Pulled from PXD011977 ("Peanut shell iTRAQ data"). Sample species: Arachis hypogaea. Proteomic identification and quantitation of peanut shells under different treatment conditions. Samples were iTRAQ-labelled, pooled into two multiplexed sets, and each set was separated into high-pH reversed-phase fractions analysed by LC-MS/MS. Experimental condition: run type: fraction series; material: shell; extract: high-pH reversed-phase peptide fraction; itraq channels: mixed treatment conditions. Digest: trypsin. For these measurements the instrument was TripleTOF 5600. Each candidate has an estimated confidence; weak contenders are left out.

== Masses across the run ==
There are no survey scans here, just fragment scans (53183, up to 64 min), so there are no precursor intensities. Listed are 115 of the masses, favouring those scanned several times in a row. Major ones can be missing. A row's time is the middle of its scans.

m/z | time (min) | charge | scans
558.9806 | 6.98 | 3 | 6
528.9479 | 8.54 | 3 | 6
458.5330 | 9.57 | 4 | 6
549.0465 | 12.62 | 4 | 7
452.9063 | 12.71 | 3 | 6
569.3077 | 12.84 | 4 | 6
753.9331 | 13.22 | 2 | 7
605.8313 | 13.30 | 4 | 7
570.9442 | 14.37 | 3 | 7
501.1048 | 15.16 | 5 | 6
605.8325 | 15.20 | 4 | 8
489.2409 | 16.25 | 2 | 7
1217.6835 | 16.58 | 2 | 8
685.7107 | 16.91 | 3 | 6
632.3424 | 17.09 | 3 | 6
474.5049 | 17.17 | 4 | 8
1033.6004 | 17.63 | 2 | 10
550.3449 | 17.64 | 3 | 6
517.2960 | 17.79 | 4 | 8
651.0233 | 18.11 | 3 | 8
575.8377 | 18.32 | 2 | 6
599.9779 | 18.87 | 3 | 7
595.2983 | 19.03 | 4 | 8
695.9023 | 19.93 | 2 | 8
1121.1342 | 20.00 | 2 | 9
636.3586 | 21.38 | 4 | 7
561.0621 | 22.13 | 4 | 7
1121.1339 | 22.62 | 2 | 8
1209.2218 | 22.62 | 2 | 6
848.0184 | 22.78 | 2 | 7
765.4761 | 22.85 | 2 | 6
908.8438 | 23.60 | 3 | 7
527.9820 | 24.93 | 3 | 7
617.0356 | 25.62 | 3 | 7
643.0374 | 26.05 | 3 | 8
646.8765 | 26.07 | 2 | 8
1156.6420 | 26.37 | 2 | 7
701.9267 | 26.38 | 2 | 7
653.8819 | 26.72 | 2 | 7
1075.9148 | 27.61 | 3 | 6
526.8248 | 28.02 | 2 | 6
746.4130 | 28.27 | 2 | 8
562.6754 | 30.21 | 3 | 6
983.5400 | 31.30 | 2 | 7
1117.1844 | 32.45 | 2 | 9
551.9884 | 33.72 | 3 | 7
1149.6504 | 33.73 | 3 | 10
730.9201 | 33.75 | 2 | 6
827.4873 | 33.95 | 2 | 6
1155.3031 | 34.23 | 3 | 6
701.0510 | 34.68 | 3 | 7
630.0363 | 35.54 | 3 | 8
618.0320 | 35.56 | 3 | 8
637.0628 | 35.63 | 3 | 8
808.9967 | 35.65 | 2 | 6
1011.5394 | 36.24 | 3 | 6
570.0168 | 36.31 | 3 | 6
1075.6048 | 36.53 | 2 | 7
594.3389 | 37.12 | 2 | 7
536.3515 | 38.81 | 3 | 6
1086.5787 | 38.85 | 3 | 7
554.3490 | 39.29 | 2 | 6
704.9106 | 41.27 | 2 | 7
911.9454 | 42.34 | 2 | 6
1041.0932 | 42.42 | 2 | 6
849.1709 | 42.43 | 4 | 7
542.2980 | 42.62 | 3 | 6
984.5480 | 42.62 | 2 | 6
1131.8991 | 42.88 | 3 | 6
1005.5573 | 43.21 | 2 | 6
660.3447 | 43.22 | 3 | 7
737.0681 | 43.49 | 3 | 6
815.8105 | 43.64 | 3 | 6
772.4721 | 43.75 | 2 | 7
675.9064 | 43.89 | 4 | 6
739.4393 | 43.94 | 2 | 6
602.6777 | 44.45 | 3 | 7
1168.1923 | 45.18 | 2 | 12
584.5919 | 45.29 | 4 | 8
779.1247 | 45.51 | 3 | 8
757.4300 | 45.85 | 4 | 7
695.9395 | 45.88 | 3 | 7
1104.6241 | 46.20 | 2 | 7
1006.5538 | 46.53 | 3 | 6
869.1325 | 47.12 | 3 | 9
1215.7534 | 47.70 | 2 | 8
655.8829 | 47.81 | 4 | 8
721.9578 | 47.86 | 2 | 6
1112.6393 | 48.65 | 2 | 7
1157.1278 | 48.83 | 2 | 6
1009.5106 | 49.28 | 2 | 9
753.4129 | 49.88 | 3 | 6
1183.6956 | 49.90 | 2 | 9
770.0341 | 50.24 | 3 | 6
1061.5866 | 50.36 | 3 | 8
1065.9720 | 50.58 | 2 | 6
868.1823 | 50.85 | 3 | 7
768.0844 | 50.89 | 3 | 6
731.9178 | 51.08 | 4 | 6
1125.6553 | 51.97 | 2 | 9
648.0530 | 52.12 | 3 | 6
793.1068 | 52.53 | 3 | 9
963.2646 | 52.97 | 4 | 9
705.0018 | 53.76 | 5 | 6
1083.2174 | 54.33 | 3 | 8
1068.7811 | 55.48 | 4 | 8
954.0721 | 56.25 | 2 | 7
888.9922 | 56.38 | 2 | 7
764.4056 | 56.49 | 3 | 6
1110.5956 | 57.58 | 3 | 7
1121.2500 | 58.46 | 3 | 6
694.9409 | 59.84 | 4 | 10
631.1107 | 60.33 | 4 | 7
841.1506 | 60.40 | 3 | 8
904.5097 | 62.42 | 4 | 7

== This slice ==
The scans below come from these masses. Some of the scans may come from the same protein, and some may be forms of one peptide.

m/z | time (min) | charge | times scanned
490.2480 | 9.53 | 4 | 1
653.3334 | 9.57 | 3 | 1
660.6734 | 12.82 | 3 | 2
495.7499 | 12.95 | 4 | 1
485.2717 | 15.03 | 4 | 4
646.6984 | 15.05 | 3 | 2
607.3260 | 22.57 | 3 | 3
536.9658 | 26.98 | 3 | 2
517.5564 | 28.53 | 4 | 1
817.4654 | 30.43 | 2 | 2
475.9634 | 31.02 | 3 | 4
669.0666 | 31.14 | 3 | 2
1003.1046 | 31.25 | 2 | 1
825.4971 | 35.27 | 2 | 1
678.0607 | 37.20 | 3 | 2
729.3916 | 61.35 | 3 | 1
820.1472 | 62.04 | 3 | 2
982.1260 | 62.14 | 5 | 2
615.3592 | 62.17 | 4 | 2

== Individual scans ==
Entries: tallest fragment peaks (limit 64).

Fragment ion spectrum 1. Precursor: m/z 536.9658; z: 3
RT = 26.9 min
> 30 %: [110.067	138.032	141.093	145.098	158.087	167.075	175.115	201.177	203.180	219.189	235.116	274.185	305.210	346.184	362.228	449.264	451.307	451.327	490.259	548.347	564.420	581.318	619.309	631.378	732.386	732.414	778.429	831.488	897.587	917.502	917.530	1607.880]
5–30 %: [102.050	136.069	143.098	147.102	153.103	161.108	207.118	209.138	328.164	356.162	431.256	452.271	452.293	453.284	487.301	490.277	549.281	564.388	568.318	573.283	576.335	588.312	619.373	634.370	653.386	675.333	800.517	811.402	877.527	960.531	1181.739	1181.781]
ID: [iTRAQ8plex]-GSVTEVLESEVR, high
Assignments: [(274.185, "y_2"), (305.210, "whole tag"), (362.228, "b_1"), (431.256, "b_2-H2O"), (449.264, "b_2"), (490.259, "y_4"), (619.309, "y_5"), (631.378, "b_4-H2O"), (732.386, "y_6"), (778.429, "b_5")]

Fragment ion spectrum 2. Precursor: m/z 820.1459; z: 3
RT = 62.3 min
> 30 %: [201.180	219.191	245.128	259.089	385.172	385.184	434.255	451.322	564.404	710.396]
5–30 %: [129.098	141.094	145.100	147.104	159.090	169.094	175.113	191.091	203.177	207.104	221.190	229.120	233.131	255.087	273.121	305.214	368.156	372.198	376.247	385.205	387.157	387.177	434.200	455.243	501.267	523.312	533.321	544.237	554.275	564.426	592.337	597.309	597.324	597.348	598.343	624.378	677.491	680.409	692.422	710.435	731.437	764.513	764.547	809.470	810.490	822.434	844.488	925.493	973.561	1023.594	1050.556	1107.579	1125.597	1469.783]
ID: [iTRAQ8plex]-EYLVDNSLDDLISILK[iTRAQ8plex], high
Assignments: [(305.214, "whole tag"), (434.255, "b_1"), (451.322, "y_1"), (564.404, "y_2"), (597.324, "b_2"), (677.491, "y_3"), (710.396, "b_3"), (764.513, "y_4"), (809.470, "b_4"), (1107.579, "b_7-H2O")]

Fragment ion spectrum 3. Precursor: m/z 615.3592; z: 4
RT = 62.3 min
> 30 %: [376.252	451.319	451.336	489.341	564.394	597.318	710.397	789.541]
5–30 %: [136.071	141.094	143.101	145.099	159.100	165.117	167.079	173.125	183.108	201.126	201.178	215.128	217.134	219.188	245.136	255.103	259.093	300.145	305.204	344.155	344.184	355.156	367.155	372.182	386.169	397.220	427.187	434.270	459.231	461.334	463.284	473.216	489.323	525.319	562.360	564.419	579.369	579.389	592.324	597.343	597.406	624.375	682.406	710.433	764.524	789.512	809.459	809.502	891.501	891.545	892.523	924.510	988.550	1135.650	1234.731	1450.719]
Same neutral mass as scan 2, at another charge and at about the same time. Recurring here: scan 2's b_2, b_3, b_4, y_1, y_2 and y_4.
ID: [iTRAQ8plex]-EYLVDNSLDDLISILK[iTRAQ8plex], fairly high
Assignments: [(451.319, "y_1"), (564.394, "y_2"), (597.318, "b_2"), (682.406, "a_3"), (710.397, "b_3"), (764.524, "y_4"), (809.459, "b_4"), (924.510, "b_5"), (1450.719, "b_10-H2O")]

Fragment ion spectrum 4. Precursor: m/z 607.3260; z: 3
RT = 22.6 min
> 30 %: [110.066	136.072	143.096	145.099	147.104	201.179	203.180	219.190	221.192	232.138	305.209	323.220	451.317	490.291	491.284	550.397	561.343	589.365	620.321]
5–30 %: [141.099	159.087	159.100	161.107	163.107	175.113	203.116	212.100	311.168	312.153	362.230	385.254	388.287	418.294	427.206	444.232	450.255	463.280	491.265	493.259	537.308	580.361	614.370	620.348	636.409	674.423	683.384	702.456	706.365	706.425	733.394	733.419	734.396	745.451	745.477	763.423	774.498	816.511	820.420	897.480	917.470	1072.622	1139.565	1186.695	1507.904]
ID: [iTRAQ8plex]-GEELYENMVK[iTRAQ8plex], high
Assignments: [(362.230, "b_1"), (451.317, "y_1"), (463.280, "a_2"), (491.284, "b_2"), (550.397, "y_2"), (620.321, "b_3"), (733.394, "b_4"), (1139.565, "b_7")]

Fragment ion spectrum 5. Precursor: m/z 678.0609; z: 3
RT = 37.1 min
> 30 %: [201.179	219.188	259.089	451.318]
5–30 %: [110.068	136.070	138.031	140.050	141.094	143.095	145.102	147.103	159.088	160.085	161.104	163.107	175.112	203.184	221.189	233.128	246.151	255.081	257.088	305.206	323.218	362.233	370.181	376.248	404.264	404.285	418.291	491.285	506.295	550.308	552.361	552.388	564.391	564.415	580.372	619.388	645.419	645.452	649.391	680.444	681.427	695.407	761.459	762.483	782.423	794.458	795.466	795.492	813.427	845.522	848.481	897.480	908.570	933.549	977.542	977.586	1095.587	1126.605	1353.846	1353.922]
ID: [iTRAQ8plex]-TGSVLTNFLNETK[iTRAQ8plex], medium
Assignments: [(451.318, "y_1"), (550.308, "b_3"), (552.361, "y_2"), (649.391, "b_4"), (795.466, "y_4"), (977.542, "b_7")]

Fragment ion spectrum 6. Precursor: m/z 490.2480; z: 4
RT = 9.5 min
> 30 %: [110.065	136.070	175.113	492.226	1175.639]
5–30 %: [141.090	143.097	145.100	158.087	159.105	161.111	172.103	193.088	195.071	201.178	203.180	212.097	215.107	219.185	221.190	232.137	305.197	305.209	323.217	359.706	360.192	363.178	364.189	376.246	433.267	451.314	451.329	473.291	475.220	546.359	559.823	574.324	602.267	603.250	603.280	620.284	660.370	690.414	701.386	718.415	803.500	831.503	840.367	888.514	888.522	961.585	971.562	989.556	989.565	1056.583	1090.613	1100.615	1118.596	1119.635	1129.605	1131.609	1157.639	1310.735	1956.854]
ID: [iTRAQ8plex]-REQLGTEGYQEMGR, high
Assignments: [(232.137, "y_2"), (359.706, "b_3^2+"), (363.178, "y_3"), (492.226, "y_4"), (602.267, "y_5-H2O"), (603.250, "y_5-NH3"), (620.284, "y_5"), (690.414, "a_3"), (701.386, "b_3-NH3"), (718.415, "b_3"), (803.500, "a_4"), (831.503, "b_4"), (840.367, "y_7"), (888.522, "b_5"), (971.562, "b_6-H2O"), (989.565, "b_6"), (1090.613, "a_7"), (1100.615, "b_7-H2O"), (1118.596, "b_7"), (1157.639, "b_8-H2O"), (1175.639, "b_8")]

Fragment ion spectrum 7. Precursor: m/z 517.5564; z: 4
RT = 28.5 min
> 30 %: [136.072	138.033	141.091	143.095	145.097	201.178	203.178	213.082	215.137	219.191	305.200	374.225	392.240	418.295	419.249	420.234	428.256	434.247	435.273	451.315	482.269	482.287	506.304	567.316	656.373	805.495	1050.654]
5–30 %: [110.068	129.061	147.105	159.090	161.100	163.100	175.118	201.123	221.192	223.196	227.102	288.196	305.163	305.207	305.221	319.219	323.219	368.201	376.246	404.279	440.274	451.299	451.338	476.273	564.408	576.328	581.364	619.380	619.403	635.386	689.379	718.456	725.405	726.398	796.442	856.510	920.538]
ID: [iTRAQ8plex]-SPEK[iTRAQ8plex]PDSVIALFR, high
Assignments: [(175.118, "y_1"), (305.163, "y_2-NH3"), (392.240, "b_1"), (435.273, "y_3"), (506.304, "y_4"), (619.403, "y_5"), (718.456, "y_6"), (805.495, "y_7"), (920.538, "y_8"), (1050.654, "b_4")]

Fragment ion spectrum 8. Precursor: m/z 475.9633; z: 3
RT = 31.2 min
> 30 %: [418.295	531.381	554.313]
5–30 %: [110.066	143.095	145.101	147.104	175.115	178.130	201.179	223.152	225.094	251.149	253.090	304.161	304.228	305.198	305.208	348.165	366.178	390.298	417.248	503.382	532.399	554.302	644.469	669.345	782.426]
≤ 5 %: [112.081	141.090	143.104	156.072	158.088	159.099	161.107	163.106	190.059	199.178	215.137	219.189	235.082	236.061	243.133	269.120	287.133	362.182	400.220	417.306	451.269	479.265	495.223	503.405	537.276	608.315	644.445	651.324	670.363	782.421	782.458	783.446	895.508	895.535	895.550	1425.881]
ID: [iTRAQ8plex]-LLILDHIER, high
Assignments: [(287.133, "y_2-NH3"), (304.161, "y_2"), (366.178, "internal-LDH"), (390.298, "a_1"), (400.220, "y_3-NH3"), (417.248, "y_3"), (418.295, "b_1"), (479.265, "internal-ILDH"), (495.223, "internal-DHIE"), (503.382, "a_2"), (531.381, "b_2"), (537.276, "y_4-NH3"), (554.302, "y_4"), (644.469, "b_3"), (651.324, "y_5-H2O"), (782.421, "y_6"), (895.508, "y_7"), (1425.881, "prec")]

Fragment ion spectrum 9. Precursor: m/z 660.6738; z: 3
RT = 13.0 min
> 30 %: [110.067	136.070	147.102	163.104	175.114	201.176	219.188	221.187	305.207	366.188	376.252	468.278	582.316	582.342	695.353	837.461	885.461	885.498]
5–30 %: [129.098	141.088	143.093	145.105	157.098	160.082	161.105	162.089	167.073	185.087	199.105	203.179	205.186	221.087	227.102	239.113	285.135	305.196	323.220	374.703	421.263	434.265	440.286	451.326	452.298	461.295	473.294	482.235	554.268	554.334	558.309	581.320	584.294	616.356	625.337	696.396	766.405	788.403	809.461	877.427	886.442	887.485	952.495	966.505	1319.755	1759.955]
ID: [iTRAQ8plex]-YNPSAEEPETHFVR, high
Assignments: [(421.263, "y_3"), (440.286, "a_1"), (468.278, "b_1"), (554.334, "a_2"), (558.309, "y_4"), (582.316, "b_2"), (766.405, "b_4"), (788.403, "y_6"), (885.461, "y_7")]

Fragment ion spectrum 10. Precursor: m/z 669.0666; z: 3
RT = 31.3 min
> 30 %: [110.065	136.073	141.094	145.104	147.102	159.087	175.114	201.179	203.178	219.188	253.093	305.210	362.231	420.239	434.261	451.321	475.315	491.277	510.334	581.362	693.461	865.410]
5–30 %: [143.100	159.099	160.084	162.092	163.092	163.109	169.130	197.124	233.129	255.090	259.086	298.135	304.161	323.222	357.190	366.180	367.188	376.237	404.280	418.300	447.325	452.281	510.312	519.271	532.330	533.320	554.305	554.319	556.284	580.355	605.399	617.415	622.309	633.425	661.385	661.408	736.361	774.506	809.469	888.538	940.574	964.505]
ID: [iTRAQ8plex]-GLWLNNNPVLEK[iTRAQ8plex], fairly high
Assignments: [(305.210, "whole tag"), (362.231, "b_1"), (447.325, "a_2"), (451.321, "y_1"), (475.315, "b_2"), (580.355, "y_2"), (661.408, "b_3"), (774.506, "y_4-H2O"), (888.538, "b_5")]

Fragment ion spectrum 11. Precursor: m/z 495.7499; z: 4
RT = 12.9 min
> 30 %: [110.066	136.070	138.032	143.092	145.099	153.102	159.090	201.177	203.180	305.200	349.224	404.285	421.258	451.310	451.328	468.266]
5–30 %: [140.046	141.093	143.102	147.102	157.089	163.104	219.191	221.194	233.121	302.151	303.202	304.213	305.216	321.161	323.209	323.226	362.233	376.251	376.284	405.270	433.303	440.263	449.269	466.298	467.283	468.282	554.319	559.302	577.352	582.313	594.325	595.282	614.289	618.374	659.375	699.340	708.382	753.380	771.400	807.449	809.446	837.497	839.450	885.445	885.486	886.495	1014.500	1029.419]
Same neutral mass as scan 9, at another charge and at about the same time. The peaks in common include scan 9's b_1, b_2, y_3 and y_7.
ID: [iTRAQ8plex]-YNPSAEEPETHFVR, fairly high
Assignments: [(305.216, "whole tag"), (421.258, "y_3"), (468.282, "b_1"), (554.319, "a_2"), (582.313, "b_2"), (659.375, "y_5"), (885.445, "y_7"), (1014.500, "y_8")]

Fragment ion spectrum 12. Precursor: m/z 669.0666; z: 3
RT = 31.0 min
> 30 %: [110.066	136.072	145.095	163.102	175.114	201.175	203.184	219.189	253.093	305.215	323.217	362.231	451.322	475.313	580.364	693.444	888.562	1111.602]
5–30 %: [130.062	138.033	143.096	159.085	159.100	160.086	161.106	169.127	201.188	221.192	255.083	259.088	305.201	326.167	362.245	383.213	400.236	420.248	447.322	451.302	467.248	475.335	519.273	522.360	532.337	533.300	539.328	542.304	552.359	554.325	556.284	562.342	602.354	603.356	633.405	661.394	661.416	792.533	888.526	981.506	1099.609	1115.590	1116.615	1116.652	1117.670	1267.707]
Same precursor as scan 10 and at about the same time. Shared peaks include that scan's b_1, b_2, b_3, b_5, y_1 and y_2.
ID: [iTRAQ8plex]-GLWLNNNPVLEK[iTRAQ8plex], high
Assignments: [(305.215, "whole tag"), (362.231, "b_1"), (447.322, "a_2"), (451.322, "y_1"), (475.313, "b_2"), (562.342, "y_2-H2O"), (580.364, "y_2"), (633.405, "a_3"), (661.394, "b_3"), (693.444, "y_3"), (888.526, "b_5"), (1116.615, "b_7"), (1117.670, "y_7")]

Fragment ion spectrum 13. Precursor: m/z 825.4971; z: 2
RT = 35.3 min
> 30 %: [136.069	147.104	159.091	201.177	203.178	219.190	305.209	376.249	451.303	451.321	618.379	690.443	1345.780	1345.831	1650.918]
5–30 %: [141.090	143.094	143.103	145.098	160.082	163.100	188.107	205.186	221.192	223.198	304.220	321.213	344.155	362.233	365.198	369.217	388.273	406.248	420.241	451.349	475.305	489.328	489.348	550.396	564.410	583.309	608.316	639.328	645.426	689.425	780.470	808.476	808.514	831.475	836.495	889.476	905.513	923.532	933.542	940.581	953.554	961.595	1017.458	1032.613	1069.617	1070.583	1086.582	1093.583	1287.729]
ID: [iTRAQ8plex]-AIEAFSYLK[iTRAQ8plex], high
Assignments: [(376.249, "b_1"), (451.321, "y_1"), (489.328, "b_2"), (564.410, "y_2"), (618.379, "b_3"), (689.425, "b_4"), (836.495, "b_5"), (905.513, "b_6-H2O"), (923.532, "b_6"), (1032.613, "y_6"), (1086.582, "b_7")]

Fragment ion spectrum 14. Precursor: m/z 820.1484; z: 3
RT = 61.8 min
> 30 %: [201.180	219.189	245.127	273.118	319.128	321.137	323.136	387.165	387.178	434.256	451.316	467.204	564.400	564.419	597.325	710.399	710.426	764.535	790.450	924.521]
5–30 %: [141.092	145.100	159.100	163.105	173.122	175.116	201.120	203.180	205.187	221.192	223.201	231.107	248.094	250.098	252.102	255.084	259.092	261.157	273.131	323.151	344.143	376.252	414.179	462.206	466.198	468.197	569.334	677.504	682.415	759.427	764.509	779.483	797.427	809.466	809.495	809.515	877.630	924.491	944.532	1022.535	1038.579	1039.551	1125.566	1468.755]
The same precursor as scan 2 and at about the same time. The peaks in common include scan 2's b_1, b_3, b_4, y_1, y_2 and y_4.
ID: [iTRAQ8plex]-EYLVDNSLDDLISILK[iTRAQ8plex], high
Assignments: [(344.143, "internal-LDD"), (434.256, "b_1"), (451.316, "y_1"), (564.400, "y_2"), (710.399, "b_3"), (764.509, "y_4"), (809.466, "b_4"), (924.491, "b_5"), (1125.566, "b_7")]

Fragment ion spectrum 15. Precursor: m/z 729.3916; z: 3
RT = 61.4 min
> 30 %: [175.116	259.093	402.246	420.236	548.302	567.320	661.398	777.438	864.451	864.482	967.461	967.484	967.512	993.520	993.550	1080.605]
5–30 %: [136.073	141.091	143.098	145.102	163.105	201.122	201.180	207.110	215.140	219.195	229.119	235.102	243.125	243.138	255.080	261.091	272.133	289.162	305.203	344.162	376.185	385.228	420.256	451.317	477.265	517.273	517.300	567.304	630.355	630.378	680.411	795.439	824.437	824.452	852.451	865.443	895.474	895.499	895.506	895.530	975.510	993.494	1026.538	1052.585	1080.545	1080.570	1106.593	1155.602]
ID: [iTRAQ8plex]-N[Deamidated]FLDGDLIESFLDLNR, high
Assignments: [(175.116, "y_1"), (272.133, "y_2-NH3"), (289.162, "y_2"), (376.185, "internal-FLD"), (402.246, "y_3"), (420.236, "b_1"), (517.273, "y_4"), (567.304, "b_2"), (630.355, "y_5"), (777.438, "y_6"), (824.437, "a_5"), (852.451, "b_5"), (864.451, "y_7"), (967.461, "b_6"), (993.494, "y_8"), (1080.545, "b_7"), (1106.593, "y_9")]

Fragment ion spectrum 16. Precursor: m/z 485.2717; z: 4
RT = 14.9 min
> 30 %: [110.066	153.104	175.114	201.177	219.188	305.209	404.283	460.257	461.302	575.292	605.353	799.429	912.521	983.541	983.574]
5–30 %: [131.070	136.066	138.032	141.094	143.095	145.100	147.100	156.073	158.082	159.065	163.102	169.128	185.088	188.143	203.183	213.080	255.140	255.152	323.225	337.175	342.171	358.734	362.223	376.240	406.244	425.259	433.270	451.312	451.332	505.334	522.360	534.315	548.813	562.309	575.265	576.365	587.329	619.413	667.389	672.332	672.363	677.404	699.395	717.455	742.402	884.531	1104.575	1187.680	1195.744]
ID: [iTRAQ8plex]-AASAHGLALVAPDTSPR, high
Assignments: [(255.140, "y_2-NH3"), (342.171, "y_3-NH3"), (460.257, "y_4"), (534.315, "b_3"), (605.353, "b_4"), (672.332, "y_6"), (742.402, "b_5"), (799.429, "b_6"), (912.521, "b_7"), (983.574, "b_8")]

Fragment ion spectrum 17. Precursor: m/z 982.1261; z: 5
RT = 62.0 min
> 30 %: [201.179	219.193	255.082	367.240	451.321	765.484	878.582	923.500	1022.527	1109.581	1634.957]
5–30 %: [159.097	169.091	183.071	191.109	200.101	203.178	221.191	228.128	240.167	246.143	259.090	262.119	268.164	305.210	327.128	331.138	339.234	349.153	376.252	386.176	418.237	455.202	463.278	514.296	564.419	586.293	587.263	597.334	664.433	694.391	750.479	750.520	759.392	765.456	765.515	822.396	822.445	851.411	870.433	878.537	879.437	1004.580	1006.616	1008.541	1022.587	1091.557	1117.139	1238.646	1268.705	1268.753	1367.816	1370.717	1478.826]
ID: none found

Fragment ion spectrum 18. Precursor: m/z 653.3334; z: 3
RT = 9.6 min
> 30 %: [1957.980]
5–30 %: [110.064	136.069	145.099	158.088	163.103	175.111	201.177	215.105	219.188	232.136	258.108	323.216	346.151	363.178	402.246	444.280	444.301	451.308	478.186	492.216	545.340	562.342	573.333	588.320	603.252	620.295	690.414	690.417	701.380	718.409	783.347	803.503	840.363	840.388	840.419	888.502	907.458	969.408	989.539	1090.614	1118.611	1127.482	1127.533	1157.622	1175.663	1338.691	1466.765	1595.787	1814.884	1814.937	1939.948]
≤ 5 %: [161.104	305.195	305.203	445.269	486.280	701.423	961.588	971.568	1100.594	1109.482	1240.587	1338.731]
Same neutral mass as scan 6, at another charge and at about the same time. Shared peaks include that scan's b_3, b_7, y_3, y_4 and y_7.
ID: [iTRAQ8plex]-REQLGTEGYQEMGR, high
Assignments: [(346.151, "y_3-NH3"), (363.178, "y_3"), (486.280, "b_6-H2O^2+"), (492.216, "y_4"), (573.333, "b_2-NH3"), (588.320, "b_8^2+"), (603.252, "y_5-NH3"), (690.417, "a_3"), (701.380, "b_3-NH3"), (718.409, "b_3"), (783.347, "y_6"), (840.363, "y_7"), (969.408, "y_8"), (971.568, "b_6-H2O"), (1090.614, "a_7"), (1100.594, "b_7-H2O"), (1109.482, "y_10-H2O"), (1118.611, "b_7"), (1127.482, "y_10"), (1157.622, "b_8-H2O"), (1240.587, "y_11"), (1338.691, "b_9"), (1466.765, "b_10"), (1595.787, "b_11")]

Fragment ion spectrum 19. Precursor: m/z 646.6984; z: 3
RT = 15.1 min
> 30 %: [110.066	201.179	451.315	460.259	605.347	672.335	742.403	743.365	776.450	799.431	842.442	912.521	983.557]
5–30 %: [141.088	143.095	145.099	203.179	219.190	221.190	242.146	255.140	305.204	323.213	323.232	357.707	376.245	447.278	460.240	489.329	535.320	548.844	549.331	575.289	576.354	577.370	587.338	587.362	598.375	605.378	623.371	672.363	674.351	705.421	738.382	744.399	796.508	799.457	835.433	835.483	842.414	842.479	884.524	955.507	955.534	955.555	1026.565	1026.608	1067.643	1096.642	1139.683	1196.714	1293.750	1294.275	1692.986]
Same neutral mass as scan 16, at another charge and at about the same time. The peaks in common include that scan's b_4, b_5, b_6, b_7, b_8, y_4 and y_6.
ID: [iTRAQ8plex]-AASAHGLALVAPDTSPR, high
Assignments: [(255.140, "y_2-NH3"), (376.245, "b_1"), (447.278, "b_2"), (460.259, "y_4"), (575.289, "y_5"), (587.338, "b_4-H2O"), (605.347, "b_4"), (672.335, "y_6"), (742.403, "b_5"), (743.365, "y_7"), (799.431, "b_6"), (842.442, "y_8"), (884.524, "a_7"), (912.521, "b_7"), (955.534, "y_9"), (983.557, "b_8"), (1026.565, "y_10"), (1096.642, "b_9")]

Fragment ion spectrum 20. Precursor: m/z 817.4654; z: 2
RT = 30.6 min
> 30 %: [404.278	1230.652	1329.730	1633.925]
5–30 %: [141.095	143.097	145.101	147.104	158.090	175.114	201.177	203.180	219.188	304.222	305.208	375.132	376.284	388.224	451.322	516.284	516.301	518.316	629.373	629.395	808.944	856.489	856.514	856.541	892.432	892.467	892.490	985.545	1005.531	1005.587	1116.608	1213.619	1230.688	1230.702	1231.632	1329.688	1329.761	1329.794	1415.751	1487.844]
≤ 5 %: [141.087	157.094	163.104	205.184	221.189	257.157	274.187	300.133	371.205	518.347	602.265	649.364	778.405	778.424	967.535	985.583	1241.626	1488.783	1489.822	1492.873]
ID: [iTRAQ8plex]-VNMENLIQNVR, high
Assignments: [(158.090, "y_1-NH3"), (257.157, "y_2-NH3"), (274.187, "y_2"), (371.205, "y_3-NH3"), (375.132, "internal-NME"), (376.284, "a_1"), (388.224, "y_3"), (404.278, "b_1"), (516.284, "y_4"), (518.316, "b_2"), (629.373, "y_5"), (649.364, "b_3"), (778.405, "b_4"), (808.944, "prec-NH3^2+"), (856.489, "y_7"), (892.467, "b_5"), (967.535, "y_8-H2O"), (985.545, "y_8"), (1005.531, "b_6"), (1213.619, "y_10-NH3")]

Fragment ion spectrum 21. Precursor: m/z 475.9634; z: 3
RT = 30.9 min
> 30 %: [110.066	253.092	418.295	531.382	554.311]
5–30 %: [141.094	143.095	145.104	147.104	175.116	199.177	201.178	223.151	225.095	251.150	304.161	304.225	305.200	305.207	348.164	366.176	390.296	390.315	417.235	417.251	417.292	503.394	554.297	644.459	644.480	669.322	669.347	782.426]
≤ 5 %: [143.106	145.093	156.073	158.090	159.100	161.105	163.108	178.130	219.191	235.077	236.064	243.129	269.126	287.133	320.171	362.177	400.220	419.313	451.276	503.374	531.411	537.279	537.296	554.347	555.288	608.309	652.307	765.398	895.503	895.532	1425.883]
The same precursor as scan 8 and at about the same time. The peaks in common include that scan's b_1, b_2, b_3, y_2, y_3, y_4, y_6 and y_7.
ID: [iTRAQ8plex]-LLILDHIER, high
Assignments: [(158.090, "y_1-NH3"), (175.116, "y_1"), (251.150, "internal-HI"), (253.092, "internal-DH"), (287.133, "y_2-NH3"), (304.161, "y_2"), (366.176, "internal-LDH"), (390.296, "a_1"), (400.220, "y_3-NH3"), (417.251, "y_3"), (418.295, "b_1"), (503.394, "a_2"), (531.382, "b_2"), (537.279, "y_4-NH3"), (554.311, "y_4"), (644.459, "b_3"), (652.307, "y_5-NH3"), (669.322, "y_5"), (765.398, "y_6-NH3"), (782.426, "y_6"), (895.503, "y_7"), (1425.883, "prec")]

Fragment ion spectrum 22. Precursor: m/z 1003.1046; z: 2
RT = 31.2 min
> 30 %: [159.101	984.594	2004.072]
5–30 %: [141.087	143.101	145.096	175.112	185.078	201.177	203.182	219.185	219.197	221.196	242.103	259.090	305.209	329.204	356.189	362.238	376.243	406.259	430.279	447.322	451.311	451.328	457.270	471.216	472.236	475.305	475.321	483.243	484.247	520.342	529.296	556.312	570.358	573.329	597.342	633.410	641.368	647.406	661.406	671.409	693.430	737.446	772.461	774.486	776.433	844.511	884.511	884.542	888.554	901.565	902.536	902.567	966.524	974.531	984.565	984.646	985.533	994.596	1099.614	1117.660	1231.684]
Same neutral mass as scan 10, at another charge and at about the same time. The peaks in common include scan 10's b_1, b_2, b_3 and y_1.
ID: [iTRAQ8plex]-GLWLNNNPVLEK[iTRAQ8plex], fairly high
Assignments: [(362.238, "b_1"), (447.322, "a_2"), (451.311, "y_1"), (475.321, "b_2"), (633.410, "a_3"), (661.406, "b_3"), (774.486, "b_4"), (984.565, "b_6-H2O"), (985.533, "b_6-NH3"), (994.596, "prec-NH3^2+"), (1117.660, "y_7"), (1231.684, "y_8")]

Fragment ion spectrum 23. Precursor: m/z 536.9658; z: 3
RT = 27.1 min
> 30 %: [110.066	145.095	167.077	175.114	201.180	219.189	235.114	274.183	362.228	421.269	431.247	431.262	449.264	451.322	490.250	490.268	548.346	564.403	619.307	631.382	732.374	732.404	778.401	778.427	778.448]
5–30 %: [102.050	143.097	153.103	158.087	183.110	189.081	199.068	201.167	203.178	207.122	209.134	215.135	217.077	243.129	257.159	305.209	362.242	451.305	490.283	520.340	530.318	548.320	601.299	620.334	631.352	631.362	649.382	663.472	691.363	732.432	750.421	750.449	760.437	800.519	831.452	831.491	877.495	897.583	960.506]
The same precursor as scan 1 and at about the same time. Shared peaks include that scan's b_1, b_2, b_5, y_2, y_4, y_5 and y_6.
ID: [iTRAQ8plex]-GSVTEVLESEVR, high
Assignments: [(257.159, "y_2-NH3"), (274.183, "y_2"), (362.228, "b_1"), (421.269, "a_2"), (431.262, "b_2-H2O"), (449.264, "b_2"), (490.268, "y_4"), (520.340, "a_3"), (530.318, "b_3-H2O"), (601.299, "y_5-H2O"), (619.307, "y_5"), (631.362, "b_4-H2O"), (649.382, "b_4"), (732.374, "y_6"), (778.427, "b_5"), (831.452, "y_7"), (877.495, "b_6"), (960.506, "y_8")]

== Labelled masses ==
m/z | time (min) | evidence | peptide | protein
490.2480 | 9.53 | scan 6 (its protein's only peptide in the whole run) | [iTRAQ8plex]-REQLGTEGYQEMGR | Uncharacterized protein (A0A445EAK4) (rests on one peptide)
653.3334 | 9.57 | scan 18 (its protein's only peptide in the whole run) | [iTRAQ8plex]-REQLGTEGYQEMGR | Uncharacterized protein (A0A445EAK4) (rests on one peptide)
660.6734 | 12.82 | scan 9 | [iTRAQ8plex]-YNPSAEEPETHFVR | DNA damage-binding protein 1 (A0A445DUK9)
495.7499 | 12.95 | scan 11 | [iTRAQ8plex]-YNPSAEEPETHFVR | DNA damage-binding protein 1 (A0A445DUK9)
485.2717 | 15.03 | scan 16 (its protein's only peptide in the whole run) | [iTRAQ8plex]-AASAHGLALVAPDTSPR | S-formylglutathione hydrolase (A0A445CLS5) (rests on one peptide)
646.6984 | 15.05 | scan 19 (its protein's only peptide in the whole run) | [iTRAQ8plex]-AASAHGLALVAPDTSPR | S-formylglutathione hydrolase (A0A445CLS5) (rests on one peptide)
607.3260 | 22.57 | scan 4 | [iTRAQ8plex]-GEELYENMVK[iTRAQ8plex] | Putative carbohydrate esterase (A0A444XVD5)
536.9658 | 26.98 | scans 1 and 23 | [iTRAQ8plex]-GSVTEVLESEVR | Tubulin--tyrosine ligase-like protein 12 SET-like domain-containing protein (A0A445DWA4)
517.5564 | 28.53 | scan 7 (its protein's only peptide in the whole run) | [iTRAQ8plex]-SPEK[iTRAQ8plex]PDSVIALFR | Uncharacterized protein (A0A445ELX5) (rests on one peptide)
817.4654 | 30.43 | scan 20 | [iTRAQ8plex]-VNMENLIQNVR | Putative carbohydrate esterase (A0A444XVD5)
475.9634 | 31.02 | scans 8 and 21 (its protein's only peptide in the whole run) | [iTRAQ8plex]-LLILDHIER | SAM domain-containing protein (A0A444X4N2) (rests on one peptide)
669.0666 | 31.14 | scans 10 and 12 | [iTRAQ8plex]-GLWLNNNPVLEK[iTRAQ8plex] | Tubulin--tyrosine ligase-like protein 12 SET-like domain-containing protein (A0A445DWA4)
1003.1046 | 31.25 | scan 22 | [iTRAQ8plex]-GLWLNNNPVLEK[iTRAQ8plex] | Tubulin--tyrosine ligase-like protein 12 SET-like domain-containing protein (A0A445DWA4)
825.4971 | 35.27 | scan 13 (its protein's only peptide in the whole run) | [iTRAQ8plex]-AIEAFSYLK[iTRAQ8plex] | Enoyl reductase (ER) domain-containing protein (A0A445D0V9) (rests on one peptide)
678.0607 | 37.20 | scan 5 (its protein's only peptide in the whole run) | [iTRAQ8plex]-TGSVLTNFLNETK[iTRAQ8plex] (uncertain) | Uncharacterized protein (A0A444YRB8), if the peptide is right (rests on one peptide)
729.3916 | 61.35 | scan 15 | [iTRAQ8plex]-N[Deamidated]FLDGDLIESFLDLNR | DNA damage-binding protein 1 (A0A445DUK9)
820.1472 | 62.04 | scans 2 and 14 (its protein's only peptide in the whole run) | [iTRAQ8plex]-EYLVDNSLDDLISILK[iTRAQ8plex] | W2 domain-containing protein (A0A445BJG7) (rests on one peptide)
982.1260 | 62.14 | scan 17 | unknown | -
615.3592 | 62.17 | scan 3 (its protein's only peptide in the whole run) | [iTRAQ8plex]-EYLVDNSLDDLISILK[iTRAQ8plex] | W2 domain-containing protein (A0A445BJG7) (rests on one peptide)

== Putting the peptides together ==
- Scans 1, 10, 12, 22 and 23: 2 peptides of Tubulin--tyrosine ligase-like protein 12 SET-like domain-containing protein (Ahy_A03g013834, A0A445DWA4). These scans cover residues 134-145 and 225-236 of its 887 residues.
- Scans 4 and 20: 2 peptides of Putative carbohydrate esterase (Ahy_B09g099961, A0A444XVD5). These scans cover residues 125-134 and 171-181 of its 258 residues.
- Scans 9, 11 and 15: 2 peptides of DNA damage-binding protein 1 (Ahy_A03g012983, A0A445DUK9). These scans cover residues 734-747 and 1045-1060 of its 1088 residues.